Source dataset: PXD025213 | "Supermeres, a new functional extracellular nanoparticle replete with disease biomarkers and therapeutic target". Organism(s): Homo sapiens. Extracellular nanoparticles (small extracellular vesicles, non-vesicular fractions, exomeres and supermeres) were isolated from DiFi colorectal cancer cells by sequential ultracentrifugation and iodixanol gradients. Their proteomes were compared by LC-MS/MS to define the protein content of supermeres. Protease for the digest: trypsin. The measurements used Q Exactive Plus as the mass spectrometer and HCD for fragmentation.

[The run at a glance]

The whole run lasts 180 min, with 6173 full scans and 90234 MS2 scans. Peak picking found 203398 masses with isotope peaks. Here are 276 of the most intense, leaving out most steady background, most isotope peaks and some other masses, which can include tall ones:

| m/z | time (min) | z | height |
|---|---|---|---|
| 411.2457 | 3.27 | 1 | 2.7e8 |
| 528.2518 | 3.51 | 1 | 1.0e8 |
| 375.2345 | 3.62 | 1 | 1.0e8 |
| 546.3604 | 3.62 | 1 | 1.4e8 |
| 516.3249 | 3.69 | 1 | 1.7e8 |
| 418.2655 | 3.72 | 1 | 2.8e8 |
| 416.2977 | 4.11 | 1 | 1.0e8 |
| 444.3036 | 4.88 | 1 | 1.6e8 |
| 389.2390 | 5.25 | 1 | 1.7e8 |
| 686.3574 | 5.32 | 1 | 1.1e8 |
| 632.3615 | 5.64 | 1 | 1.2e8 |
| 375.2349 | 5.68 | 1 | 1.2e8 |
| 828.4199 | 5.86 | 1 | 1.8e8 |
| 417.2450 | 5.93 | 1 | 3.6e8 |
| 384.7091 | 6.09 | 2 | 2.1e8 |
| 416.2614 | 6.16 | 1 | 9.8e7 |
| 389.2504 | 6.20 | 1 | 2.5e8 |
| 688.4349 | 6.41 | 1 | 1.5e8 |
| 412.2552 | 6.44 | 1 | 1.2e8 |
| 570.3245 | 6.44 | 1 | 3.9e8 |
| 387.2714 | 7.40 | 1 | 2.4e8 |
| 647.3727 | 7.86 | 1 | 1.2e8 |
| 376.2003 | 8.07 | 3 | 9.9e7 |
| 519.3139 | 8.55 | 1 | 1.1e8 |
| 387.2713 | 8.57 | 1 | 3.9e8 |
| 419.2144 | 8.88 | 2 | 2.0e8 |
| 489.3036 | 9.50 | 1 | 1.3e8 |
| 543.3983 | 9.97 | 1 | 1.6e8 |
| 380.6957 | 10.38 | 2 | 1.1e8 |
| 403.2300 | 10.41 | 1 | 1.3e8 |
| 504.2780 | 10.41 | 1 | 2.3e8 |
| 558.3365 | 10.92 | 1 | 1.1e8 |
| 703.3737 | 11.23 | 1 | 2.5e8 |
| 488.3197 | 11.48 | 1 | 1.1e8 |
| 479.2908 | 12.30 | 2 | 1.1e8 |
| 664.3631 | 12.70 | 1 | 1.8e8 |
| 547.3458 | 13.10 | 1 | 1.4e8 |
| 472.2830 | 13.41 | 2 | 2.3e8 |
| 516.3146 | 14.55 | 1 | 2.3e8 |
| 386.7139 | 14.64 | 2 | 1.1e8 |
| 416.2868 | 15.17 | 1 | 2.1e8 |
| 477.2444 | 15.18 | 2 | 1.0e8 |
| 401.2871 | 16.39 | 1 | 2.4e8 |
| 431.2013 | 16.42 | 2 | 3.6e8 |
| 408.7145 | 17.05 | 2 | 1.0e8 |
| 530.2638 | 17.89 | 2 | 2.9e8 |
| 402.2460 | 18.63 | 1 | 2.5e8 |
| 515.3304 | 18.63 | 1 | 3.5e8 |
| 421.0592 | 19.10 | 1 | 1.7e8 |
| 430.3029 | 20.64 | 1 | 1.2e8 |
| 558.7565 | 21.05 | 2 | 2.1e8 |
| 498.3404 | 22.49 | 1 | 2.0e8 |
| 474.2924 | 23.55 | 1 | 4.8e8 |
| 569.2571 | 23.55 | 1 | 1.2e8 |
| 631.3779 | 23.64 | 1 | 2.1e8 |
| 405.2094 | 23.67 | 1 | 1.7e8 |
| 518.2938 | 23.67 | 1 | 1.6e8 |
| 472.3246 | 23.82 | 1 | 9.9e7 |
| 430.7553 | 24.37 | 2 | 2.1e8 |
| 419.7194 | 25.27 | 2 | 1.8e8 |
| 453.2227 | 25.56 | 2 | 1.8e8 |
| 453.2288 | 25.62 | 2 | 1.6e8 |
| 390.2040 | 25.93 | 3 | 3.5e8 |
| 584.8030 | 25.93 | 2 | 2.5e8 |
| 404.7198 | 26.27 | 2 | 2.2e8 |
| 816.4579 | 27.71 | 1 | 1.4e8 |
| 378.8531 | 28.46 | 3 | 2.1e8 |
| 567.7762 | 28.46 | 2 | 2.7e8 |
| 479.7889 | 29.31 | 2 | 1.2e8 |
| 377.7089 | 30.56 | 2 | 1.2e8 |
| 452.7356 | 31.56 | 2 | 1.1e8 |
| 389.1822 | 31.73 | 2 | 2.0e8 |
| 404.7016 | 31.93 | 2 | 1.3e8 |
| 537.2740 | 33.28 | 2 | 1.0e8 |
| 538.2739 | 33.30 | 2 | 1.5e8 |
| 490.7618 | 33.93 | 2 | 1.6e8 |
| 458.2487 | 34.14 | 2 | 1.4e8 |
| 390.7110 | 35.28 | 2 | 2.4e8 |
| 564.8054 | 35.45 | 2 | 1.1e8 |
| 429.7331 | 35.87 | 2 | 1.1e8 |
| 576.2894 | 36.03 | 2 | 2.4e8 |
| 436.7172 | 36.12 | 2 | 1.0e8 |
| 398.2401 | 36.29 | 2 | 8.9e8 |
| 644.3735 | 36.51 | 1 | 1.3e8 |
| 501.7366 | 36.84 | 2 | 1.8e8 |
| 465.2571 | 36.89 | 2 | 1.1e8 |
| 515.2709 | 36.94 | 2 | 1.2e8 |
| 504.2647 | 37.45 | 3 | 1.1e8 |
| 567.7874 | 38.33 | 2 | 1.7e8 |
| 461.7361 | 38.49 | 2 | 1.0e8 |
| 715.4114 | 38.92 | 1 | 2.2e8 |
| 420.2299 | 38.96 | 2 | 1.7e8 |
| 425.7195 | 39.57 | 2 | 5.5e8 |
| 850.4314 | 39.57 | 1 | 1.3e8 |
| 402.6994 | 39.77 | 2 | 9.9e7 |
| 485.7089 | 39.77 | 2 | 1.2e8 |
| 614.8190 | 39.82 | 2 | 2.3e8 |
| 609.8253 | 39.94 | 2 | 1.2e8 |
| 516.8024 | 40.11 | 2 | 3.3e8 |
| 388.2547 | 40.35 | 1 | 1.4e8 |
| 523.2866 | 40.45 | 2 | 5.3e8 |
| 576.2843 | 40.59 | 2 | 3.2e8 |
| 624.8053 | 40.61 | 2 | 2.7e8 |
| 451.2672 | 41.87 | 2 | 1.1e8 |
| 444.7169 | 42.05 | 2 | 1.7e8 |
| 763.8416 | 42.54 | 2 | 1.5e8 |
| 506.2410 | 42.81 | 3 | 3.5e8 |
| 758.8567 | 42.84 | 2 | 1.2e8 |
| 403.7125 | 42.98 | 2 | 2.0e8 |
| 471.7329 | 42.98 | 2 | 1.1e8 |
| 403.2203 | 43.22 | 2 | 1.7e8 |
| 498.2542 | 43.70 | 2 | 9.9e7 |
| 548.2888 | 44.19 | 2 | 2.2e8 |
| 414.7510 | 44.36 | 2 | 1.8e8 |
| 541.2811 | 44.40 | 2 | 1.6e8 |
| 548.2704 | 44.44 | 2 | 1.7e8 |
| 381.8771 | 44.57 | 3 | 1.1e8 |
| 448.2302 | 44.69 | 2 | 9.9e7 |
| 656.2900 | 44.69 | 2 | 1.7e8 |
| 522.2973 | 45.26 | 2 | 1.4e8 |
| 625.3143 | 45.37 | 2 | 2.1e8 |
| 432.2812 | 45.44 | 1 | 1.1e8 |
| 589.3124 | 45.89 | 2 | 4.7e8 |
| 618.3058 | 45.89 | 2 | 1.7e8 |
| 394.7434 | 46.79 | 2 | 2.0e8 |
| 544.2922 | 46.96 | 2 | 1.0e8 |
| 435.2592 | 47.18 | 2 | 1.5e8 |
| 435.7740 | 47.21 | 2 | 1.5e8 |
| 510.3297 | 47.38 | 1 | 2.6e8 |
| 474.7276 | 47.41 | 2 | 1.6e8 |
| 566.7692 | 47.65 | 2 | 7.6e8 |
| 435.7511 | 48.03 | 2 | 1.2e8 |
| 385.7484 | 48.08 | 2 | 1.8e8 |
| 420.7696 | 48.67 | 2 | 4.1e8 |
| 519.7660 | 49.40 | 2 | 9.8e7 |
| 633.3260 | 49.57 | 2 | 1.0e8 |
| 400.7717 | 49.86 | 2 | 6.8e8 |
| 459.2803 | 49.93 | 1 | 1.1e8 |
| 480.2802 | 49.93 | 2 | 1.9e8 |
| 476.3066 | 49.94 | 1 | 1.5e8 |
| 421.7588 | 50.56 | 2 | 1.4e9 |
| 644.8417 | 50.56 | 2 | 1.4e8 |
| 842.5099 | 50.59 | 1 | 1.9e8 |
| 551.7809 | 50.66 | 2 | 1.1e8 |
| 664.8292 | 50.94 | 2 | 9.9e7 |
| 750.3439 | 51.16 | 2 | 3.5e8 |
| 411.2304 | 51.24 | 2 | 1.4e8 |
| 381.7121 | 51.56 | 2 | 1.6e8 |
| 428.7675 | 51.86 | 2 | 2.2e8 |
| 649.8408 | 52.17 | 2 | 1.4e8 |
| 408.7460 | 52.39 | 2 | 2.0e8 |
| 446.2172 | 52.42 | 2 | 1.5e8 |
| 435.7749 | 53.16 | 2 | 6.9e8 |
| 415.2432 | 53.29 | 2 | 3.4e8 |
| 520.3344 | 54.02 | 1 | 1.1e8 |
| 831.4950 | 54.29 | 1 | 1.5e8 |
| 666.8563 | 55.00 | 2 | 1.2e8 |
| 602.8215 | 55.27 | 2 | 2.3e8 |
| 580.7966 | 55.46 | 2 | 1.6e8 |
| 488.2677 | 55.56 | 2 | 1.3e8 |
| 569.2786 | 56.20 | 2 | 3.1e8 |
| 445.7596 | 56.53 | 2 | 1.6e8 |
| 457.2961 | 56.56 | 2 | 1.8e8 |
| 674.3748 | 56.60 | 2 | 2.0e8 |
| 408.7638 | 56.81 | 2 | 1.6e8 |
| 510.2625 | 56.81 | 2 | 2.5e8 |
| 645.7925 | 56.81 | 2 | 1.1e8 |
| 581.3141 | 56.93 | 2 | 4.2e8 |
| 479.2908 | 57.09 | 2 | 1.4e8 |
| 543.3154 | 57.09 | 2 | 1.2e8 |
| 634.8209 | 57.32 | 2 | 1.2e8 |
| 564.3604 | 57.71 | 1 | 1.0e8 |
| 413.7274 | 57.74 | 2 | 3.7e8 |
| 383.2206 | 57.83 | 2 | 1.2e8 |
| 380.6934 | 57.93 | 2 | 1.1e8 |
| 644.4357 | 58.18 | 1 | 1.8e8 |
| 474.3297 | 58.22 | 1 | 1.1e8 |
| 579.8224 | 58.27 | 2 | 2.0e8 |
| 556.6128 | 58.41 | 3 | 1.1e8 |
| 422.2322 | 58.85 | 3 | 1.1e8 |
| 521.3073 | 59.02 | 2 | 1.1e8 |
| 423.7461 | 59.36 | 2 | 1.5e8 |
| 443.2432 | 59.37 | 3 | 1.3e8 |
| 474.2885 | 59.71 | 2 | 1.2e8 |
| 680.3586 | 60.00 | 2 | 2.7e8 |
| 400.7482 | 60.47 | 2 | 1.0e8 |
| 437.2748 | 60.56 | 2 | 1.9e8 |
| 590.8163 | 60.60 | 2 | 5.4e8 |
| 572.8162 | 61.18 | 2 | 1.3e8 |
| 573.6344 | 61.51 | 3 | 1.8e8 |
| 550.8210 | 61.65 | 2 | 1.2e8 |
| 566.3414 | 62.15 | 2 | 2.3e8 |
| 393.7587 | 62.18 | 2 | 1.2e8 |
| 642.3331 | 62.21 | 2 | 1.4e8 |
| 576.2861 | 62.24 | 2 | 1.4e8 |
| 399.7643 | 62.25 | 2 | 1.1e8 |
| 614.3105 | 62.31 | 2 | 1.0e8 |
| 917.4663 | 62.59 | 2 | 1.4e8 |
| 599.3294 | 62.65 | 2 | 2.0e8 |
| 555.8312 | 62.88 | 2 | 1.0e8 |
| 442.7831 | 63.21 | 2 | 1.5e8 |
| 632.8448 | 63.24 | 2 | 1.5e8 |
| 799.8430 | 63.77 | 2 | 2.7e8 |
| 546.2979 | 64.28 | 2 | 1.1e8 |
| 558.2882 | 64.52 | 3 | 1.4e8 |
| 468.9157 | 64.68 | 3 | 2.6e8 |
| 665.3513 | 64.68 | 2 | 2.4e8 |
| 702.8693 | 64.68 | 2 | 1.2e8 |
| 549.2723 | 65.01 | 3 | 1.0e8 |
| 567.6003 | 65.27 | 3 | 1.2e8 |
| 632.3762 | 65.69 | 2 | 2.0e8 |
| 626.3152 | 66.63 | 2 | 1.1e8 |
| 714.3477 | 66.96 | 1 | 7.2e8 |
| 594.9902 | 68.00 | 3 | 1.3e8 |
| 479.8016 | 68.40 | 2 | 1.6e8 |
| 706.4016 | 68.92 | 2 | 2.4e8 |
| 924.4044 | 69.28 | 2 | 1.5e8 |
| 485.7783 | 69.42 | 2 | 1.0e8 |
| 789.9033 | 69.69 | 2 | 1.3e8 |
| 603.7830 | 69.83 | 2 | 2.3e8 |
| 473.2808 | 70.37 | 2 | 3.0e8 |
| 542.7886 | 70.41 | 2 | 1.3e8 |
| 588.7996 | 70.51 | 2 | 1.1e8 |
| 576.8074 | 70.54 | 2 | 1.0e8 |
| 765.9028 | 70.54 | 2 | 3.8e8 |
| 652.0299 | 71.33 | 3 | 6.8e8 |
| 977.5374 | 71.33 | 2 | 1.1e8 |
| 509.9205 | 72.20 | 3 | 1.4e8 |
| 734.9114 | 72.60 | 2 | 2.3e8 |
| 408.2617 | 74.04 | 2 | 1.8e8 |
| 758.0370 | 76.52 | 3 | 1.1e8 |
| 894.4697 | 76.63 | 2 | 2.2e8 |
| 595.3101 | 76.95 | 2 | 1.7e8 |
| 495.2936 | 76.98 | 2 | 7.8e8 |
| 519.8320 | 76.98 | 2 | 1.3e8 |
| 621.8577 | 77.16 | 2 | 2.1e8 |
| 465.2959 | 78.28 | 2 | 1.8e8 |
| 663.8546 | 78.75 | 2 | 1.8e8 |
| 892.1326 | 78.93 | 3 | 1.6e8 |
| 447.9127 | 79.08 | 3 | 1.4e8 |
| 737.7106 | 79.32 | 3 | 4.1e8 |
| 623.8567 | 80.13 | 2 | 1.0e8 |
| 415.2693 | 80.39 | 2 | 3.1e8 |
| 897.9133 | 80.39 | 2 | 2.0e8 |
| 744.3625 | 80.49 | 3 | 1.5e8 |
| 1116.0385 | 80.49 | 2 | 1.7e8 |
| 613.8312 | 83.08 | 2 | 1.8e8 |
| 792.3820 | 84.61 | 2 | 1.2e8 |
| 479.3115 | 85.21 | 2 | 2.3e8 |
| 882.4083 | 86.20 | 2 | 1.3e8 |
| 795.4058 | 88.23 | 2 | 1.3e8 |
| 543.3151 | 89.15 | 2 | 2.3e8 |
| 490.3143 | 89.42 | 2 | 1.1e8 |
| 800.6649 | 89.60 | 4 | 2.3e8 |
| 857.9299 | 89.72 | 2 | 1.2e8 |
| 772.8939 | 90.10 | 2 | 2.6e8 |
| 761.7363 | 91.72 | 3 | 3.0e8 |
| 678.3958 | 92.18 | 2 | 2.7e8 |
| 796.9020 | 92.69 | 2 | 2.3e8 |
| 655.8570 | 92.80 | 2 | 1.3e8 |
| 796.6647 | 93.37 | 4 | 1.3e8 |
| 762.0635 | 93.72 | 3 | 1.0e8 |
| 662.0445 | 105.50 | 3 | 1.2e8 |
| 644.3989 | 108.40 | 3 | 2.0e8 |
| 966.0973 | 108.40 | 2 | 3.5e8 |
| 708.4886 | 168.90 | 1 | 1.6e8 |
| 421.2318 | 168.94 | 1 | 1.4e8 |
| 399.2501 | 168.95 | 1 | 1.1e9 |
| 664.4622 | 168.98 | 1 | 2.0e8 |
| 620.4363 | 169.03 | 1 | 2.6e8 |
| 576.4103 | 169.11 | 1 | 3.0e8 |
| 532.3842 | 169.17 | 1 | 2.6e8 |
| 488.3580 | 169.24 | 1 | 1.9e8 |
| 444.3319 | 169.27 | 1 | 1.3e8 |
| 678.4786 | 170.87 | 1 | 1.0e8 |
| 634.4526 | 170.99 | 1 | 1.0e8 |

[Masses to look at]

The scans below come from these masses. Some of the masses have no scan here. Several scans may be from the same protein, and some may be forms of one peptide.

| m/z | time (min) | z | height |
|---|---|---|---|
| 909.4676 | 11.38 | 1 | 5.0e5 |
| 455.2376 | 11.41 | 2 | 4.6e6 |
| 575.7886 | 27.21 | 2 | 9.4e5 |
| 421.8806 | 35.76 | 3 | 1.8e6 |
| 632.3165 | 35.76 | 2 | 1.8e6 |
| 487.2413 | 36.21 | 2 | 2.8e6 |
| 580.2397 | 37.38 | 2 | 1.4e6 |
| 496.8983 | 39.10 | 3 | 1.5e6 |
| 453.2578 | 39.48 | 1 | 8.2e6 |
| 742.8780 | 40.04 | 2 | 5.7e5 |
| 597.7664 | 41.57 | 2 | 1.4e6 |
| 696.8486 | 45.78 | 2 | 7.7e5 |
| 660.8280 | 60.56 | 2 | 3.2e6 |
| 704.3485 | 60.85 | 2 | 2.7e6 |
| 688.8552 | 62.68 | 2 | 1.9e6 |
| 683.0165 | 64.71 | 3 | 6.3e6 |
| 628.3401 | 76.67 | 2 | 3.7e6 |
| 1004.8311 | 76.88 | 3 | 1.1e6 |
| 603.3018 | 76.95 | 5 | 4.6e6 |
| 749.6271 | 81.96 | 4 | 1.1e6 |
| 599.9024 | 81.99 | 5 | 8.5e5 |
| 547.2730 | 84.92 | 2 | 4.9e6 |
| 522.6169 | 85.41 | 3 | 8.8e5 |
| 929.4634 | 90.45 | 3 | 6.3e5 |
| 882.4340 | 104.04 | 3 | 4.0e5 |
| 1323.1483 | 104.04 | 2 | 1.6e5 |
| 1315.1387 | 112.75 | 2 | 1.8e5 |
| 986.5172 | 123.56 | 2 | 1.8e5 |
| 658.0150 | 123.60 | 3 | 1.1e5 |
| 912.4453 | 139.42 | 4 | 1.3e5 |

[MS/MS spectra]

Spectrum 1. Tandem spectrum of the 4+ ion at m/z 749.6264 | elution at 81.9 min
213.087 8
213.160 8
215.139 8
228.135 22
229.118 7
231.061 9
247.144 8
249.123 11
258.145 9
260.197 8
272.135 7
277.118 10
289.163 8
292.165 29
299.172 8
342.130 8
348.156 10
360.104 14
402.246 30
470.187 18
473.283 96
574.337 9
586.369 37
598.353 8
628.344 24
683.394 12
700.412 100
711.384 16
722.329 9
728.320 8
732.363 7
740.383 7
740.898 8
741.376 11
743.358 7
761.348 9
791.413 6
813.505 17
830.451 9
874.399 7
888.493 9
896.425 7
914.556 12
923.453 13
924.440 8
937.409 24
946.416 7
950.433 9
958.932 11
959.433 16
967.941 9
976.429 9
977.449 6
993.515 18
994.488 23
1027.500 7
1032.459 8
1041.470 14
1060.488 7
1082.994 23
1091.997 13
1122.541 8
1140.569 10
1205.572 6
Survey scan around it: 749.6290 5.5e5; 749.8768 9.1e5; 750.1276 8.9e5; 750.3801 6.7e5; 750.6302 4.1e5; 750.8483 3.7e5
Candidate peptides:
* YKPDEQPSLMPHHDASTFTINIALNR - 0.90
Matched peaks:
213.09 → int. PD
215.14 → int. TI
228.14 → int. IN
249.12 → int. TF
272.14 → y2-NH3
289.16 → y2
292.17 → b2
299.17 → int. NIA
342.13 → int. PDE
402.25 → y3
470.19 → int. PDEQ
473.28 → y4
586.37 → y5
683.39 → y6-NH3
700.41 → y6
761.35 → b6
813.51 → y7
914.56 → y8
958.93 → b17-H2O(2+)
959.43 → b17-NH3(2+)
967.94 → b17(2+)
1032.46 → b18-H2O(2+)
1041.47 → b18(2+)
1082.99 → b19-H2O(2+)
1092.00 → b19(2+)
1205.57 → b21(2+)

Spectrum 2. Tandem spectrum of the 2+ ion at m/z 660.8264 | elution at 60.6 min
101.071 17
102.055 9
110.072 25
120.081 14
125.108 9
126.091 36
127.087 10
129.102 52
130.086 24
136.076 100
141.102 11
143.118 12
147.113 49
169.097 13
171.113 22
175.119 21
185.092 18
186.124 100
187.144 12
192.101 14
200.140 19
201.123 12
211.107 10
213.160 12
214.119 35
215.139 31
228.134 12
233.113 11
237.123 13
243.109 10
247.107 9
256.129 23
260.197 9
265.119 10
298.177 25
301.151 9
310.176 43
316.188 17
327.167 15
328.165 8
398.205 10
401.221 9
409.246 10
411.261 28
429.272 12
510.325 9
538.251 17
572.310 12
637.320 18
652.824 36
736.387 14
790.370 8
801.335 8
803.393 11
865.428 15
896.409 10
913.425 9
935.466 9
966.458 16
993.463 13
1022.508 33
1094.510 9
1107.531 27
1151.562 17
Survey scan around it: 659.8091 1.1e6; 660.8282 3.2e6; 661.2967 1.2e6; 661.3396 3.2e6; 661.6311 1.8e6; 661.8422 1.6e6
Candidate peptides:
* NVNQEVVDFEK - 0.99
Matched peaks:
101.07 → imm. Q
102.06 → imm. E
120.08 → imm. F
129.10 → y1-H2O
130.09 → y1-NH3
147.11 → y1
186.12 → a2
214.12 → b2
328.17 → b3
538.25 → y4
637.32 → y5
736.39 → y6
865.43 → y7
1107.53 → y9

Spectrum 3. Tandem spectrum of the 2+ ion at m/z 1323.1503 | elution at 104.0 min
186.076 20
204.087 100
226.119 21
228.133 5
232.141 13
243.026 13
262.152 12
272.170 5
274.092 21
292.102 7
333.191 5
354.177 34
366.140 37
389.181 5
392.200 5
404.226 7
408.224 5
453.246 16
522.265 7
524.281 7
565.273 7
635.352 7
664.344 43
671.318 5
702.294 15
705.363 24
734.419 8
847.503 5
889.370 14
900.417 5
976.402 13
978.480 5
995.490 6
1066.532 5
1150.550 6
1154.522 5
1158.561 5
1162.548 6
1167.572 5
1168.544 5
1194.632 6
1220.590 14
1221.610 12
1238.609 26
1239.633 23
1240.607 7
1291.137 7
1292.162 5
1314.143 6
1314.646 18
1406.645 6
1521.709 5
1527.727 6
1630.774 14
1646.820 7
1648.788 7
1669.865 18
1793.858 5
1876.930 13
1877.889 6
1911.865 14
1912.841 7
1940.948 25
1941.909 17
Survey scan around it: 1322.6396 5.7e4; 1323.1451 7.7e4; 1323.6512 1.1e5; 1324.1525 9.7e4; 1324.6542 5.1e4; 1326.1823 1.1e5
Candidate peptides:
* IYSHDGTDSPPDADEVVIVLNNFK - 0.90
Matched peaks:
408.22 → y3
522.27 → y4
635.35 → y5
734.42 → y6
847.50 → y7
889.37 → b8
976.40 → b9
978.48 → y18-NH3(2+)
1314.14 → precursor-H2O(2+)
1314.65 → precursor-H2O(2+)+i
1669.87 → y15
1911.87 → b18

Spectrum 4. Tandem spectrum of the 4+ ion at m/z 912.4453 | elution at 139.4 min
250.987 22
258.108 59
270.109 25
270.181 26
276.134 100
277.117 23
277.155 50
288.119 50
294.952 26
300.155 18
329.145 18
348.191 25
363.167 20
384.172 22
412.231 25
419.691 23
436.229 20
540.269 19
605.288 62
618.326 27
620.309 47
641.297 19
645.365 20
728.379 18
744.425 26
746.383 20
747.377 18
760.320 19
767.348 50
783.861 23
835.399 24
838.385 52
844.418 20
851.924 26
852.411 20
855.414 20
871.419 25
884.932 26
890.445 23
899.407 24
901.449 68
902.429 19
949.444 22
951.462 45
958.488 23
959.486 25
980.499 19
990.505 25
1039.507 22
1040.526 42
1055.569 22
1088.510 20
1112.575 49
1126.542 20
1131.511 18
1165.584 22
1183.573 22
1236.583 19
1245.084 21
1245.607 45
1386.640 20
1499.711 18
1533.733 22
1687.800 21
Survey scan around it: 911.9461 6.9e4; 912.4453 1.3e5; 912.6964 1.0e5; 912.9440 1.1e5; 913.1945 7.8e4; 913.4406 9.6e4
Candidate peptides:
* FQSSAVM(ox)ALQEAC(cam)ESYLVGLFEDTNLC(cam)VIHAK - 0.60
Matched peaks:
276.13 → b2
363.17 → b3
412.23 → y7-NH3(2+)
620.31 → b6
767.35 → b7
838.39 → b8
951.46 → b9
1055.57 → y9

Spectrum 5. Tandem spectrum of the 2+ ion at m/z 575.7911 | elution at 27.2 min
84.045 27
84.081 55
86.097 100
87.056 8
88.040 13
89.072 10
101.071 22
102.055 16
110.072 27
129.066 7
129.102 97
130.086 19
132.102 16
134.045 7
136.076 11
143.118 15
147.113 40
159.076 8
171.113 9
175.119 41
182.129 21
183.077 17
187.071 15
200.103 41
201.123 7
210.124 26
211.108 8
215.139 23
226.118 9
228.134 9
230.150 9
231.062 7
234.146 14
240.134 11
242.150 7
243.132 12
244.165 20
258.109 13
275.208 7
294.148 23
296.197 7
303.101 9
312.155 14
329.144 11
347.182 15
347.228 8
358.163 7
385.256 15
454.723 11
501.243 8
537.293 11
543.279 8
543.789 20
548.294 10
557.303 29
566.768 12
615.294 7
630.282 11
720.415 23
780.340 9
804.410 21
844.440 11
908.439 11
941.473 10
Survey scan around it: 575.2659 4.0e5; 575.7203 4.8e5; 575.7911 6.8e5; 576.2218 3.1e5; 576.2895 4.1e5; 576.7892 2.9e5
Candidate peptides:
* IEKEELDM(ox)K - 0.95
Matched peaks:
84.05 → imm. E-H2O
84.08 → imm. K-NH3
86.10 → imm. L/I
88.04 → imm. D
102.06 → imm. E
129.10 → y1-H2O
130.09 → y1-NH3
147.11 → y1
215.14 → a2
230.15 → y2-CH4SO
243.13 → b2
294.15 → y2
358.16 → int. ELD
454.72 → y7(2+)
543.79 → precursor-CH4SO(2+)
780.34 → y6
844.44 → y7-CH4SO
908.44 → y7

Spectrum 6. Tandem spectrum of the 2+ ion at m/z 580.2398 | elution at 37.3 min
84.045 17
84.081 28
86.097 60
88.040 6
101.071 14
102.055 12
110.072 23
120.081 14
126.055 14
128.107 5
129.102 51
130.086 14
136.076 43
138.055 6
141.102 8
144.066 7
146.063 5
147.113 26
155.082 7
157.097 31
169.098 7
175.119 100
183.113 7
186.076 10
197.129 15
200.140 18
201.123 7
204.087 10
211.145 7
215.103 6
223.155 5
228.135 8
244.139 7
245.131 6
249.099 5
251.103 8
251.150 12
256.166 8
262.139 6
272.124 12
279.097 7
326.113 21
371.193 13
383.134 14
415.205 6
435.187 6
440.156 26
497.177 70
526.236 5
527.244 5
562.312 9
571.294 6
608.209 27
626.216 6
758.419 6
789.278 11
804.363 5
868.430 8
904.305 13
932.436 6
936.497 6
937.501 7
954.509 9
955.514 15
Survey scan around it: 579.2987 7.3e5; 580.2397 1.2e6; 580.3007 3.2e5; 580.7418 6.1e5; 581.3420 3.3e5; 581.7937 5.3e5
Candidate peptides:
* VGVDYEGGGC(triox)R - 0.90
Matched peaks:
84.05 → imm. E-H2O
88.04 → imm. D
102.06 → imm. E
129.10 → a2
136.08 → imm. Y
157.10 → b2
175.12 → y1
215.10 → int. VD
251.10 → int. DY-CO
256.17 → b3
272.12 → int. GVD
279.10 → int. DY
326.11 → y2
371.19 → b4
383.13 → y3
435.19 → int. GVDY
440.16 → y4
497.18 → y5
608.21 → y6-H2O
626.22 → y6
789.28 → y7
904.31 → y8

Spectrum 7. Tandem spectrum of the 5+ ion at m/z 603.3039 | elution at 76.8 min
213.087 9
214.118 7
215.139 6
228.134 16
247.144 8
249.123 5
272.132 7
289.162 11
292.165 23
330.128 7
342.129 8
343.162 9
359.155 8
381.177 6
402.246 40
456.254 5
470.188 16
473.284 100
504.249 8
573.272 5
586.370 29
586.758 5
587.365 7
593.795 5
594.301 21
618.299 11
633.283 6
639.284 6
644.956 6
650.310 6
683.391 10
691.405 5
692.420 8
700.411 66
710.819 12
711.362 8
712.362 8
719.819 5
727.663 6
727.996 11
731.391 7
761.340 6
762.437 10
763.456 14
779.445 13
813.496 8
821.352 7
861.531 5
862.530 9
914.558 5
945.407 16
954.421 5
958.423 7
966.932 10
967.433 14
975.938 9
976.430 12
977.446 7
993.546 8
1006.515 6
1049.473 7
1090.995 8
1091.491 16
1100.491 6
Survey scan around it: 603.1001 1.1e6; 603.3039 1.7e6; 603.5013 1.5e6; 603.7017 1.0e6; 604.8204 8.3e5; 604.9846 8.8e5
Candidate peptides:
* YKPDEQPSLM(ox)PHHDASTFTINIALNR via the M+1 peak - 0.90
Matched peaks:
213.09 → int. PD
215.14 → int. TI
228.13 → int. IN
249.12 → int. TF
272.13 → y2-NH3
289.16 → y2
292.17 → b2
342.13 → int. PDE
381.18 → b6(2+)
402.25 → y3
456.25 → y4-NH3
470.19 → int. PDEQ
473.28 → y4
504.25 → b4
586.37 → y5
633.28 → b5
683.39 → y6-NH3
700.41 → y6
761.34 → b6
813.50 → y7
966.93 → b17-H2O(2+)
967.43 → b17-NH3(2+)
975.94 → b17(2+)
1049.47 → b18(2+)
1091.00 → b19-H2O(2+)
1091.49 → b19-NH3(2+)

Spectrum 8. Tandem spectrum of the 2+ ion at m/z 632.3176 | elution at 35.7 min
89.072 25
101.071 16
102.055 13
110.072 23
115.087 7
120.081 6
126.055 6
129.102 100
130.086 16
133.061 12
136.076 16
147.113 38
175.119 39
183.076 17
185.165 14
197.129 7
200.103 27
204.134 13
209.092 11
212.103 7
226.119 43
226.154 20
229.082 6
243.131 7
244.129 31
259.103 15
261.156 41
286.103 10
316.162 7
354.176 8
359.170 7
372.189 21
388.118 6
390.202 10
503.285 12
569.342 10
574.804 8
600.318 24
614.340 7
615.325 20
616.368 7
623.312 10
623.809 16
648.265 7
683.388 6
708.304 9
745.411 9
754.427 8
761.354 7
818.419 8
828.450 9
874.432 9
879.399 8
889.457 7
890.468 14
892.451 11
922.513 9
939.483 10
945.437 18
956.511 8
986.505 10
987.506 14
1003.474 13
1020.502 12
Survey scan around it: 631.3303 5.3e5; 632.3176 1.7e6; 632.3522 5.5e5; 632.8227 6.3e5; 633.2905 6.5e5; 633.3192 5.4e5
Candidate peptides:
* DKQM(ox)ELLENK - 0.99
Matched peaks:
101.07 → imm. Q
102.06 → imm. E
129.10 → y1-H2O
130.09 → y1-NH3
147.11 → y1
226.12 → b2-H2O
244.13 → b2
261.16 → y2
354.18 → b3-H2O
372.19 → b3
390.20 → y3
503.29 → y4
574.80 → y9(2+)
600.32 → precursor-CH4SO(2+)
616.37 → y5
623.31 → precursor-H2O(2+)
623.81 → precursor-NH3(2+)
648.27 → b5
745.41 → y6
761.35 → b6
828.45 → y7-CH4SO
874.43 → b7
892.45 → y7
939.48 → b8-CH4SO
956.51 → y8-CH4SO
1003.47 → b8
1020.50 → y8

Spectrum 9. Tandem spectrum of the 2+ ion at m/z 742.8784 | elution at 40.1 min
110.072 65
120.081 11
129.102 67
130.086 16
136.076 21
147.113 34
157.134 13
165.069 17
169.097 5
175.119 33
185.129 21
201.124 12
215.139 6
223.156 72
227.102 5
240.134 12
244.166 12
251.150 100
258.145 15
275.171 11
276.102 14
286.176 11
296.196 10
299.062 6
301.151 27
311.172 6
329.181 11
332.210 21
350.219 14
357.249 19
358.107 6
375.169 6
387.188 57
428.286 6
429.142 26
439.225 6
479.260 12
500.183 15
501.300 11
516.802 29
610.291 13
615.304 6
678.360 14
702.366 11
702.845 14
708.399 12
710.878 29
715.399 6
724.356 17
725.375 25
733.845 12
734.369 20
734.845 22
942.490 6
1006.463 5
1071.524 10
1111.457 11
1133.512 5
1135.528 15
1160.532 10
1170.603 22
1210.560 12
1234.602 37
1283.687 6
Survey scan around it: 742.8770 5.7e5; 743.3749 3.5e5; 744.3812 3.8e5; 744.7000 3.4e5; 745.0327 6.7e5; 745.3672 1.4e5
Candidate peptides:
* HLVESTNEM(ox)APLK - 0.99
Matched peaks:
110.07 → imm. H
129.10 → y1-H2O
130.09 → y1-NH3
147.11 → y1
223.16 → a2
251.15 → b2
332.21 → b3-H2O
350.22 → b3
357.25 → y3
428.29 → y4
479.26 → b4
710.88 → precursor-CH4SO(2+)
734.37 → precursor-NH3(2+)
942.49 → y9-CH4SO
1071.52 → y10-CH4SO
1135.53 → y10
1170.60 → y11-CH4SO
1234.60 → y11
1283.69 → y12-CH4SO

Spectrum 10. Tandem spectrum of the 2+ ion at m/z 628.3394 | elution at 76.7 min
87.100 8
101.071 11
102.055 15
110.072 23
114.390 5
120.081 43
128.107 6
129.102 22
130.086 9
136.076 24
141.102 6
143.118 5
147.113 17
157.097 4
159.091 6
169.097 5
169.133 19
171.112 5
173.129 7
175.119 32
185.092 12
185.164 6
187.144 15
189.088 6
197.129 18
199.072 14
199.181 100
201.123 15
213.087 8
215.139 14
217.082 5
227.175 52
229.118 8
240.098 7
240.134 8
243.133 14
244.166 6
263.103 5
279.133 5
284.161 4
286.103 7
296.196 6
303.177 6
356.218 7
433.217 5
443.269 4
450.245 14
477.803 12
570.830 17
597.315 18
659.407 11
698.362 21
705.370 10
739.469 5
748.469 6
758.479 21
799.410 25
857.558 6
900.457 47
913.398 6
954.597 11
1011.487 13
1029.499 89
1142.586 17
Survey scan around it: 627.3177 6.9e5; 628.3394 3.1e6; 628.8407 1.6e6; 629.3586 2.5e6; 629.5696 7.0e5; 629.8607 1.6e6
Candidate peptides:
* ILETTTFFQR - 0.99
Matched peaks:
101.07 → imm. Q
102.06 → imm. E
120.08 → imm. F
175.12 → y1
199.18 → a2
215.14 → int. LE-CO
227.18 → b2
243.13 → int. LE
303.18 → y2
356.22 → b3
433.22 → y3-NH3
450.25 → y3
597.32 → y4
698.36 → y5
799.41 → y6
900.46 → y7
1011.49 → y8-H2O
1029.50 → y8
1142.59 → y9

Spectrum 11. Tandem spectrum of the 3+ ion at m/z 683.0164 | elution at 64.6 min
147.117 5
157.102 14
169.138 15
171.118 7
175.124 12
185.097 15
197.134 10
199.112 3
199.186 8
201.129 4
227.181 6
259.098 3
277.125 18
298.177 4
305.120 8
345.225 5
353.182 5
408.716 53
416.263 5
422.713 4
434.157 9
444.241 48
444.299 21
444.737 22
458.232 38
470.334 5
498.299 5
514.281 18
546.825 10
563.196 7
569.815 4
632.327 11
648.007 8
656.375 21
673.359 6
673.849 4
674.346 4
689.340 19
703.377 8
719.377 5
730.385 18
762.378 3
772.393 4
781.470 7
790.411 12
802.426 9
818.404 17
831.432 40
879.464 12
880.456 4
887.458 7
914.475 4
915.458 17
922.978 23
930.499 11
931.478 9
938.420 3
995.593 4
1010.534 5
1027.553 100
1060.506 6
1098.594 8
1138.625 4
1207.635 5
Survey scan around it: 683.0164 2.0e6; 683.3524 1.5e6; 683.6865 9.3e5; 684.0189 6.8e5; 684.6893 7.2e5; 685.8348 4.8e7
Candidate peptides: no peptide assigned

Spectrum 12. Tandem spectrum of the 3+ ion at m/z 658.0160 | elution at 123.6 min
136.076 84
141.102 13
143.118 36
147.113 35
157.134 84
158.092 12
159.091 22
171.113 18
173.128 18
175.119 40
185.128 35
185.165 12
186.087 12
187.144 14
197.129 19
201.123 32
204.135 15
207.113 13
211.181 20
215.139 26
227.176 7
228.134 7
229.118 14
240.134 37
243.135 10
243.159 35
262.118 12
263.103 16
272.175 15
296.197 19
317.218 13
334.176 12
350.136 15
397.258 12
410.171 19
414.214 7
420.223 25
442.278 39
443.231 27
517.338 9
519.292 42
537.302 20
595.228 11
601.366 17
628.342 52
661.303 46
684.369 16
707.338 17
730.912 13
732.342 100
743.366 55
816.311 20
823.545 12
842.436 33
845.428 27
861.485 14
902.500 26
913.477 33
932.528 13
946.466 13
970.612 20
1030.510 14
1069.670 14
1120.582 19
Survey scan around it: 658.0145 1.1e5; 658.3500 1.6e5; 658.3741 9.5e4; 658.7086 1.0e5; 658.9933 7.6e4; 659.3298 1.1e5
Candidate peptides:
* (+26)-VNPTVFFDIAVDGEPLGR - 0.90
Matched peaks:
158.09 → y1-NH3
175.12 → y1
240.13 → b2
410.17 → int. FFD
420.22 → b4-H2O
442.28 → y4
519.29 → b5-H2O
537.30 → b5
628.34 → y6
684.37 → b6
707.34 → int. PTVFFD
743.37 → y7
842.44 → y8
913.48 → y9
946.47 → b8

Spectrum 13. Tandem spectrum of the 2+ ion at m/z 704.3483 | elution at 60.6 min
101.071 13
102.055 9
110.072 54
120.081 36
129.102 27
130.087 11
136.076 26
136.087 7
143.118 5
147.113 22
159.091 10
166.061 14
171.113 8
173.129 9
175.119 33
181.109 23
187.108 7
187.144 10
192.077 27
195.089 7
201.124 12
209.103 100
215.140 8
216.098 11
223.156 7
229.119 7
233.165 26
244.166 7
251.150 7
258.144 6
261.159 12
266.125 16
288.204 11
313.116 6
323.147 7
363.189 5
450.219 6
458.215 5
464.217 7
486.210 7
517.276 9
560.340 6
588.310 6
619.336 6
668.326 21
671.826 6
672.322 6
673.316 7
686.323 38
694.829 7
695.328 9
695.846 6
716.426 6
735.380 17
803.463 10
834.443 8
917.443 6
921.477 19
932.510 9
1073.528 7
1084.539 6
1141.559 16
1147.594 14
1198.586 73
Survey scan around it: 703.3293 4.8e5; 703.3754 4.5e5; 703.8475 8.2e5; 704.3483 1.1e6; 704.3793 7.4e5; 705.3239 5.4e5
Candidate peptides: no confident match

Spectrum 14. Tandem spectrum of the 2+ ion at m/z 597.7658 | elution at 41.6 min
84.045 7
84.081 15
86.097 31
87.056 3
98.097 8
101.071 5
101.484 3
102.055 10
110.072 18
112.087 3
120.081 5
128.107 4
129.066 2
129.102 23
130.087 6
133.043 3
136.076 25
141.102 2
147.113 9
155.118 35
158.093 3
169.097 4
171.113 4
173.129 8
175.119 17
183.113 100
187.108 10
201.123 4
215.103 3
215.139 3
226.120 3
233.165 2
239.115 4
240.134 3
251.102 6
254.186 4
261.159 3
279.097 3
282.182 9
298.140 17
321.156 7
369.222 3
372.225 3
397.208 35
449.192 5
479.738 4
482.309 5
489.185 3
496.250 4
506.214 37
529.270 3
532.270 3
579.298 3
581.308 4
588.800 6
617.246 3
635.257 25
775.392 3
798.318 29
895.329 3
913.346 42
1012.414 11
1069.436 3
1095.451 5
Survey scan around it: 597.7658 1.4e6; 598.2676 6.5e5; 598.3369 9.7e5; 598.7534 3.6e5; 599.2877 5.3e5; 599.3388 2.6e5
Candidate peptides:
* (+26)-VGVDYEGGGC(cam)R - 0.85
Matched peaks:
84.05 → imm. E-H2O
98.10 → a1
102.06 → imm. E
112.09 → imm. R-NH3
133.04 → imm. C(cam)
136.08 → imm. Y
155.12 → a2
158.09 → y1-NH3
175.12 → y1
183.11 → b2
187.11 → int. VD-CO
215.10 → int. VD
251.10 → int. DY-CO
254.19 → a3
279.10 → int. DY
282.18 → b3
397.21 → b4
449.19 → y4
489.19 → y5-NH3
506.21 → y5
617.25 → y6-H2O
635.26 → y6
798.32 → y7
895.33 → y8-H2O
913.35 → y8
1012.41 → y9
1069.44 → y10

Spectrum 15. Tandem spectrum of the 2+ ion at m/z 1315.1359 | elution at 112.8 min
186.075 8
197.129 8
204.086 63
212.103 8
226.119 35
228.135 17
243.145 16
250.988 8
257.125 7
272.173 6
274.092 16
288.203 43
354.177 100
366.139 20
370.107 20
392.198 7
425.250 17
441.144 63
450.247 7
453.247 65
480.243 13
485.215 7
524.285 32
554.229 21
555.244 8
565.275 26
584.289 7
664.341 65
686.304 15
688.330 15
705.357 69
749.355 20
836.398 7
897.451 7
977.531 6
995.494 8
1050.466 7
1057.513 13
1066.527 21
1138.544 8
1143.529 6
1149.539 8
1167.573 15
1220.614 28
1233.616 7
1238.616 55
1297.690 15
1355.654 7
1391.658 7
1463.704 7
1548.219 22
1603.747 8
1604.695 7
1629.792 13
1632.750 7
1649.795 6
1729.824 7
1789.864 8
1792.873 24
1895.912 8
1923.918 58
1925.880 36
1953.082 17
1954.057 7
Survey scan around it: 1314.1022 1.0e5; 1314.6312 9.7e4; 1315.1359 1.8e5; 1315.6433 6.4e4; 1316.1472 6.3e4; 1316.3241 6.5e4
Candidate peptides: no peptide assigned

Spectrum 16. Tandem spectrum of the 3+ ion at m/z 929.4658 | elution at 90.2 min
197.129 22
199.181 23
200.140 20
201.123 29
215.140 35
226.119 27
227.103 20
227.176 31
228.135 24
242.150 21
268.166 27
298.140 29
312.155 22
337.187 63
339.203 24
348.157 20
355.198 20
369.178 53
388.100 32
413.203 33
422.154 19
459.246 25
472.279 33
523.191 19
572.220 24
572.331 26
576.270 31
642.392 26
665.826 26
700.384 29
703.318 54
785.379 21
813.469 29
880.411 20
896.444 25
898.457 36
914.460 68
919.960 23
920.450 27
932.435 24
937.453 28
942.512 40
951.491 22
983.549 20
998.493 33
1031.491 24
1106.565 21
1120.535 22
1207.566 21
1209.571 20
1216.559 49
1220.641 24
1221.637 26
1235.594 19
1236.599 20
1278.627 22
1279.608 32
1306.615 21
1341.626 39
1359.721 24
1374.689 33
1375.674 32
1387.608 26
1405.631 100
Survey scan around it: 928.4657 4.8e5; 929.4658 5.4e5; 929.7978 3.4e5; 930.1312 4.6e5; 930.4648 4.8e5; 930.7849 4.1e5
Candidate peptides:
* M(ox)SLVEPQIPGISIPTDTSNM(ox)DLNGPK - 0.60
Matched peaks:
348.16 → b3
576.27 → b5
703.32 → y13(2+)
896.44 → b8-H2O
914.46 → b8
1341.63 → y13-CH4SO
1387.61 → y13-H2O
1405.63 → y13

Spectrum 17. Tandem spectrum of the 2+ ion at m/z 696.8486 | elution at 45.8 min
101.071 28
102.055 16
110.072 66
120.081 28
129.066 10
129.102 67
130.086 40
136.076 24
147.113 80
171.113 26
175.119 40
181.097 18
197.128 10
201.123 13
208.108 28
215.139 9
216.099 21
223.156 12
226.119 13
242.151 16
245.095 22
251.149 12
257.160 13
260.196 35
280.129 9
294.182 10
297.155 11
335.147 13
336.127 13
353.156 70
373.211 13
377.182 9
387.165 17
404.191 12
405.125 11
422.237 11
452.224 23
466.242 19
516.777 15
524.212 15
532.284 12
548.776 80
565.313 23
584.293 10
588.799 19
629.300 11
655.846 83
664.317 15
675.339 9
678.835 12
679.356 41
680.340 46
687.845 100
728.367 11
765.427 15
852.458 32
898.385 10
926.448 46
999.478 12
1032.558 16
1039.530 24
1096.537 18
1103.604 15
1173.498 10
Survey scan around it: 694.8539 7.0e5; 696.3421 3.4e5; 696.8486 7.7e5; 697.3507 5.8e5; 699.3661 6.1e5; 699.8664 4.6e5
Candidate peptides:
* QPAPM(ox)STVLYNR - 0.98
Matched peaks:
101.07 → a1
136.08 → imm. Y
175.12 → y1
208.11 → b2-H2O
226.12 → b2
280.13 → b3-NH3
297.16 → b3
377.18 → b4-NH3
452.22 → y3
516.78 → y9-CH4SO(2+)
524.21 → b5-NH3
548.78 → y9(2+)
565.31 → y4
584.29 → y10(2+)
687.85 → precursor-H2O(2+)
765.43 → y6
852.46 → y7
999.48 → y8
1096.54 → y9

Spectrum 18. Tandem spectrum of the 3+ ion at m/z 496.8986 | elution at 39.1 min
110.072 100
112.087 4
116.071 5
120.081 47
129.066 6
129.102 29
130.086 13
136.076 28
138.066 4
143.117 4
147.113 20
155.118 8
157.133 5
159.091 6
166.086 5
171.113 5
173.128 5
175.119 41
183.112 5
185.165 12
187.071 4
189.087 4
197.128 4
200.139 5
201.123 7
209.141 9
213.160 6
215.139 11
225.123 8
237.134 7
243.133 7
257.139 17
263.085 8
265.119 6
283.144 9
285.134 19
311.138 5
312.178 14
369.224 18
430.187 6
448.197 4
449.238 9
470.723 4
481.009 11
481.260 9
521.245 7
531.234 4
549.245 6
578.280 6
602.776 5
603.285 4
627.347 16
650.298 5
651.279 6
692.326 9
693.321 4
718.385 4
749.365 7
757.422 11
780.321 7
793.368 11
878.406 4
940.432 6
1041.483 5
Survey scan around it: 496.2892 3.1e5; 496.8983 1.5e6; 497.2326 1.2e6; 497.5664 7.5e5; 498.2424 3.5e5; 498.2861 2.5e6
Candidate peptides:
* HFYTFTNEHHR - 0.99
Matched peaks:
110.07 → imm. H
112.09 → imm. R-NH3
120.08 → imm. F
136.08 → imm. Y
175.12 → y1
225.12 → y3(2+)
257.14 → a2
265.12 → int. YT
283.14 → int. FY-CO
285.13 → b2
311.14 → int. FY
312.18 → y2
430.19 → b3-H2O
448.20 → b3
449.24 → y3
470.72 → y7(2+)
521.25 → y8(2+)
531.23 → b4-H2O
549.25 → b4
578.28 → y4
602.78 → y9(2+)
692.33 → y5
793.37 → y6
940.43 → y7
1041.48 → y8

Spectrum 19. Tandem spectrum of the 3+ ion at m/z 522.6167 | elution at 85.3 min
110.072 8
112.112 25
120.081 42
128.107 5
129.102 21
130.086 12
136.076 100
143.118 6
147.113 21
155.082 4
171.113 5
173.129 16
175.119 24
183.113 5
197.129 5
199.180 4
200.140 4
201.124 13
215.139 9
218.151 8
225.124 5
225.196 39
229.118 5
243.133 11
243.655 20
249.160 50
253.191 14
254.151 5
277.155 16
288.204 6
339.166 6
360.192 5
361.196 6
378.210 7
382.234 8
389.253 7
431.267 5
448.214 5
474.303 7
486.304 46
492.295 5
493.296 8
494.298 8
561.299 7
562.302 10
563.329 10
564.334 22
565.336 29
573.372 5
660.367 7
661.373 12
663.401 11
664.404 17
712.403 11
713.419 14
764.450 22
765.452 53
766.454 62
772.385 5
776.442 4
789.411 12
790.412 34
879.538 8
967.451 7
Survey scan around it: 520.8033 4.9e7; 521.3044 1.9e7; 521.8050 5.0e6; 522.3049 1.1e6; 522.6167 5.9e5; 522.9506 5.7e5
Candidate peptides:
* ADDKIYFGGLPTLR - 0.90
Matched peaks:
120.08 → imm. F
136.08 → imm. Y
175.12 → y1
243.66 → y4(2+)
288.20 → y2
389.25 → y3
486.30 → y4
967.45 → b9

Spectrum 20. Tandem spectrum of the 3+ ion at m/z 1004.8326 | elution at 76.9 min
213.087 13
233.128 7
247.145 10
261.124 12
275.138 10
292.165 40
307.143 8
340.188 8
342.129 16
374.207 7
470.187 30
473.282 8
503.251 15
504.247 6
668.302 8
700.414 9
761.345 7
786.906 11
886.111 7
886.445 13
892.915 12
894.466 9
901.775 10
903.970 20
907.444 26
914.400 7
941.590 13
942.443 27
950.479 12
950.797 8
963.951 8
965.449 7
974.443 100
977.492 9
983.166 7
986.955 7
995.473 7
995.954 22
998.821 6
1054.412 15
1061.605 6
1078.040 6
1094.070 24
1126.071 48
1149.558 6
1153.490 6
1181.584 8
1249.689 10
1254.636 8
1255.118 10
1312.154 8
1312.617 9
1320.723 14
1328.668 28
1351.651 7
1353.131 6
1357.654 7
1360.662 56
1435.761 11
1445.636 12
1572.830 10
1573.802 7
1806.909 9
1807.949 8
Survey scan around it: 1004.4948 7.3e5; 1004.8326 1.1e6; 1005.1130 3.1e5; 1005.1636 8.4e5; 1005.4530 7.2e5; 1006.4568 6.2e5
Candidate peptides:
* YKPDEQPSLM(ox)PHHDASTFTINIALNR via the M+1 peak - 0.99
Matched peaks:
275.14 → b2-NH3
292.17 → b2
342.13 → int. PDE
470.19 → int. PDEQ
473.28 → y4
504.25 → b4
700.41 → y6
761.35 → b6
786.91 → y14(2+)
903.97 → y16(2+)
907.44 → y24(3+)
977.49 → y17(2+)
983.17 → precursor-CH4SO(3+)
998.82 → precursor-NH3(3+)
1061.61 → y9
1094.07 → y20-CH4SO(2+)
1126.07 → y20(2+)
1181.58 → y21-NH3(2+)
1249.69 → y11
1254.64 → y22(2+)
1312.15 → y23(2+)
1320.72 → y12
1328.67 → y24-CH4SO(2+)
1351.65 → y24-H2O(2+)
1353.13 → b24-H2O(2+)
1360.66 → y24(2+)
1435.76 → y13
1572.83 → y14
1806.91 → y16

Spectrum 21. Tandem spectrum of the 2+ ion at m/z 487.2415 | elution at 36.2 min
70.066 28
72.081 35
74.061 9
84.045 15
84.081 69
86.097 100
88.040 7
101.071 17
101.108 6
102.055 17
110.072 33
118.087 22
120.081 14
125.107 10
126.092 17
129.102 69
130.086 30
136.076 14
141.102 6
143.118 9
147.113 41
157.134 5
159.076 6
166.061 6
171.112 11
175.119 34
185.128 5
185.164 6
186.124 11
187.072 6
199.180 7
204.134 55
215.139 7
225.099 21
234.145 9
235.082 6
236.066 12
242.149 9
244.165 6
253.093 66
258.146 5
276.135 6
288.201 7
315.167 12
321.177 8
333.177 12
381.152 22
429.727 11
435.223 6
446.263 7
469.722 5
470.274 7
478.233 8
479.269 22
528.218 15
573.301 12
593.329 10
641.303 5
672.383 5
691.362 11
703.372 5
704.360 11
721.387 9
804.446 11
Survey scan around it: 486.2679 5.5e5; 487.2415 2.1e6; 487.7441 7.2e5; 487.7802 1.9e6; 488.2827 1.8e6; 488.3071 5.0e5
Candidate peptides:
* DHQFLEGK - 0.99
Matched peaks:
84.05 → imm. E-H2O
84.08 → imm. K-NH3
86.10 → imm. L/I
88.04 → a1
101.07 → imm. Q
101.11 → imm. K
102.06 → imm. E
110.07 → imm. H
120.08 → imm. F
129.10 → y1-H2O
130.09 → y1-NH3
147.11 → y1
159.08 → int. EG-CO
186.12 → y2-H2O
187.07 → int. EG
204.13 → y2
225.10 → a2
235.08 → b2-H2O
253.09 → b2
276.14 → int. QF
315.17 → y3-H2O
333.18 → y3
381.15 → b3
429.73 → y7(2+)
446.26 → y4
478.23 → precursor-H2O(2+)
528.22 → b4
593.33 → y5
641.30 → b5
703.37 → y6-H2O
704.36 → y6-NH3
721.39 → y6

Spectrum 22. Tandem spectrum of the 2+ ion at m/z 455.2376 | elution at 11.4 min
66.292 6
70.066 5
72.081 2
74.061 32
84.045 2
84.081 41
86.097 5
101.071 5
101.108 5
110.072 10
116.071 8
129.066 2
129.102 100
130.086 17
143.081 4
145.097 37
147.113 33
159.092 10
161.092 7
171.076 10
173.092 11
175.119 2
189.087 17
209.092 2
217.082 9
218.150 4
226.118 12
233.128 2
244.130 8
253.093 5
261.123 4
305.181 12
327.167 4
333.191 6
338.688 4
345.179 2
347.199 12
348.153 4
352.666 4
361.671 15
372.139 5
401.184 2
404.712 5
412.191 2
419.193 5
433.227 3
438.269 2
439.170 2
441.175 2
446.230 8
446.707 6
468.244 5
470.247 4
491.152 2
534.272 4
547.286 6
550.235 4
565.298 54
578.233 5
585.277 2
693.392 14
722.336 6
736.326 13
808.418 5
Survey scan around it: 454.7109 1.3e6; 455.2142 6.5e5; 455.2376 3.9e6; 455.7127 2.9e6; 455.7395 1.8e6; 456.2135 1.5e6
Candidate peptides:
* TDKPYSAK - 0.99
Matched peaks:
70.07 → imm. P
74.06 → a1
84.08 → imm. K-NH3
101.11 → imm. K
129.10 → y1-H2O
130.09 → y1-NH3
147.11 → y1
189.09 → a2
217.08 → b2
218.15 → y2
305.18 → y3
327.17 → b3-H2O
338.69 → y6-NH3(2+)
345.18 → b3
347.20 → y6(2+)
348.15 → int. PYS
404.71 → y7(2+)
419.19 → int. PYSA
446.23 → precursor-H2O(2+)
468.24 → y4
547.29 → y5-H2O
565.30 → y5
693.39 → y6
808.42 → y7
Likely also present: STHDHWK (2+, m/z 455.71): y2 333.19, b4 441.18, y3 470.25, b5 578.23, y4 585.28, y5 722.34

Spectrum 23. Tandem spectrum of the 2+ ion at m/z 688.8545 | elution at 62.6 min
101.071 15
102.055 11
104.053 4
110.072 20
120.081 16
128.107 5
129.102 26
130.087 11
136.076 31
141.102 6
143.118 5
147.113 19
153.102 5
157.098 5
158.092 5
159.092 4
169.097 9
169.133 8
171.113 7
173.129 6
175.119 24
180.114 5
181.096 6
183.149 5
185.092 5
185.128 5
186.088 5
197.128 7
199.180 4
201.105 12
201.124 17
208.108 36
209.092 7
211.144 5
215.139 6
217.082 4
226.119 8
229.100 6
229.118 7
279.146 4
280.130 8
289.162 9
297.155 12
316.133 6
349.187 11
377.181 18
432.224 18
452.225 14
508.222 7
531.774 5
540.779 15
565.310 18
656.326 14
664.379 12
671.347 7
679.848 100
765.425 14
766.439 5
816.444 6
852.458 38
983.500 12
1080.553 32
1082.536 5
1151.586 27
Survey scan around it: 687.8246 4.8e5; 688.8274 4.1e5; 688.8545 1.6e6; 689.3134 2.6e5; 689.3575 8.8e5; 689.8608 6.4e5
Relative to scan 17, the neutral mass is about 15.99 Da lighter. Shared peaks include that scan's b2, b3, y1, y3, y4, y6 and y7. Shifted by that mass, divided by the ion's charge: scan 17's y8 to 983.50, y9 to 1080.55, y9(2+) to 540.78.
Candidate peptides:
* QPAPMSTVLYNR - 0.99
Matched peaks:
101.07 → a1
104.05 → imm. M
136.08 → imm. Y
141.10 → int. PA-CO
158.09 → y1-NH3
169.10 → int. PA
173.13 → int. TV-CO
175.12 → y1
201.11 → int. PM-CO
201.12 → int. TV
208.11 → b2-H2O
209.09 → b2-NH3
226.12 → b2
229.10 → int. PM
279.15 → b3-H2O
280.13 → b3-NH3
289.16 → y2
297.16 → b3
316.13 → int. PMS
377.18 → b4-NH3
452.23 → y3
508.22 → b5-NH3
531.77 → y9-H2O(2+)
540.78 → y9(2+)
565.31 → y4
664.38 → y5
679.85 → precursor-H2O(2+)
765.43 → y6
852.46 → y7
983.50 → y8
1080.55 → y9
1151.59 → y10

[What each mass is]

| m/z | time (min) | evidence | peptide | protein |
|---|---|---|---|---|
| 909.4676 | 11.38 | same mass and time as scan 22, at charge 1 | TDKPYSAK | CLDN4 |
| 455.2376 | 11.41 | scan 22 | TDKPYSAK | CLDN4 |
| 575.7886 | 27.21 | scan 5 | IEKEELDM(ox)K | NUDCD1 |
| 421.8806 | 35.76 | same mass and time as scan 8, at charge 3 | DKQM(ox)ELLENK | HTATIP2 |
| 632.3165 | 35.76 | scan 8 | DKQM(ox)ELLENK | HTATIP2 |
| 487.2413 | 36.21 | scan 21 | DHQFLEGK | NUDCD1 |
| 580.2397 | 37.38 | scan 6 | VGVDYEGGGC(triox)R | PLOD1 |
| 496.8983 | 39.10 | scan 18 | HFYTFTNEHHR | DIS3 |
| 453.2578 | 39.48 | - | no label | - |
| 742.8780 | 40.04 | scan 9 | HLVESTNEM(ox)APLK | UGGT1 |
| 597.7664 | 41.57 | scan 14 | (+26)-VGVDYEGGGC(cam)R | PLOD1 |
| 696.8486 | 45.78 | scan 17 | QPAPM(ox)STVLYNR | NUDCD1 |
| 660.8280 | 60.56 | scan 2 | NVNQEVVDFEK | HTATIP2 |
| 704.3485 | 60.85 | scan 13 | no label | - |
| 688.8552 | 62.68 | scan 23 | QPAPMSTVLYNR | NUDCD1 |
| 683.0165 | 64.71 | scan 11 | no label | - |
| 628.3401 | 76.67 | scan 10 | ILETTTFFQR | UGGT1 |
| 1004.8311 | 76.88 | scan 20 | YKPDEQPSLM(ox)PHHDASTFTINIALNR via the M+1 peak | PLOD1 |
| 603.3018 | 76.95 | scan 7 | YKPDEQPSLM(ox)PHHDASTFTINIALNR via the M+1 peak | PLOD1 |
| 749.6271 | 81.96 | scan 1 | YKPDEQPSLMPHHDASTFTINIALNR | PLOD1 |
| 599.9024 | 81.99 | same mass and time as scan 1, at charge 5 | YKPDEQPSLMPHHDASTFTINIALNR | PLOD1 |
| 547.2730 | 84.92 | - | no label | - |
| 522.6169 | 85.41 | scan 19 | ADDKIYFGGLPTLR | LAMA2 |
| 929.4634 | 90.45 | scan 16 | M(ox)SLVEPQIPGISIPTDTSNM(ox)DLNGPK (uncertain) | DIS3, if the peptide is right |
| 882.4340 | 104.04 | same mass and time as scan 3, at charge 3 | IYSHDGTDSPPDADEVVIVLNNFK | UGGT1 |
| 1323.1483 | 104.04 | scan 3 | IYSHDGTDSPPDADEVVIVLNNFK | UGGT1 |
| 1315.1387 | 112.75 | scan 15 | no label | - |
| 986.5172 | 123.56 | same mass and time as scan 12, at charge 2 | (+26)-VNPTVFFDIAVDGEPLGR | PPIA |
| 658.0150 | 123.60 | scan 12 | (+26)-VNPTVFFDIAVDGEPLGR | PPIA |
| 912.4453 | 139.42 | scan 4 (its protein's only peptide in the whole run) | FQSSAVM(ox)ALQEAC(cam)ESYLVGLFEDTNLC(cam)VIHAK (uncertain) | H3-4, if the peptide is right (rests on one peptide) |

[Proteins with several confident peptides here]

- Scans 1, 6, 7, 14 and 20: 2 peptides of Procollagen-lysine,2-oxoglutarate 5-dioxygenase 1 (PLOD1, Q02809). These scans cover residues 645-681 of its 727 residues.
- Scans 2 and 8: 2 peptides of Protein HTATIP2 (HTATIP2, Q9BUP3). These scans cover residues 64-74 and 219-228 of its 242 residues.
- Scans 3, 9 and 10: 3 peptides of UDP-glucose:glycoprotein glucosyltransferase 1 (UGGT1, Q9NYU2). These scans cover residues 307-319, 659-668 and 1178-1201 of its 1555 residues.
- Scans 5, 17, 21 and 23: 3 peptides of NudC domain-containing protein 1 (NUDCD1, Q96RS6). These scans cover residues 187-195, 317-324 and 522-533 of its 583 residues.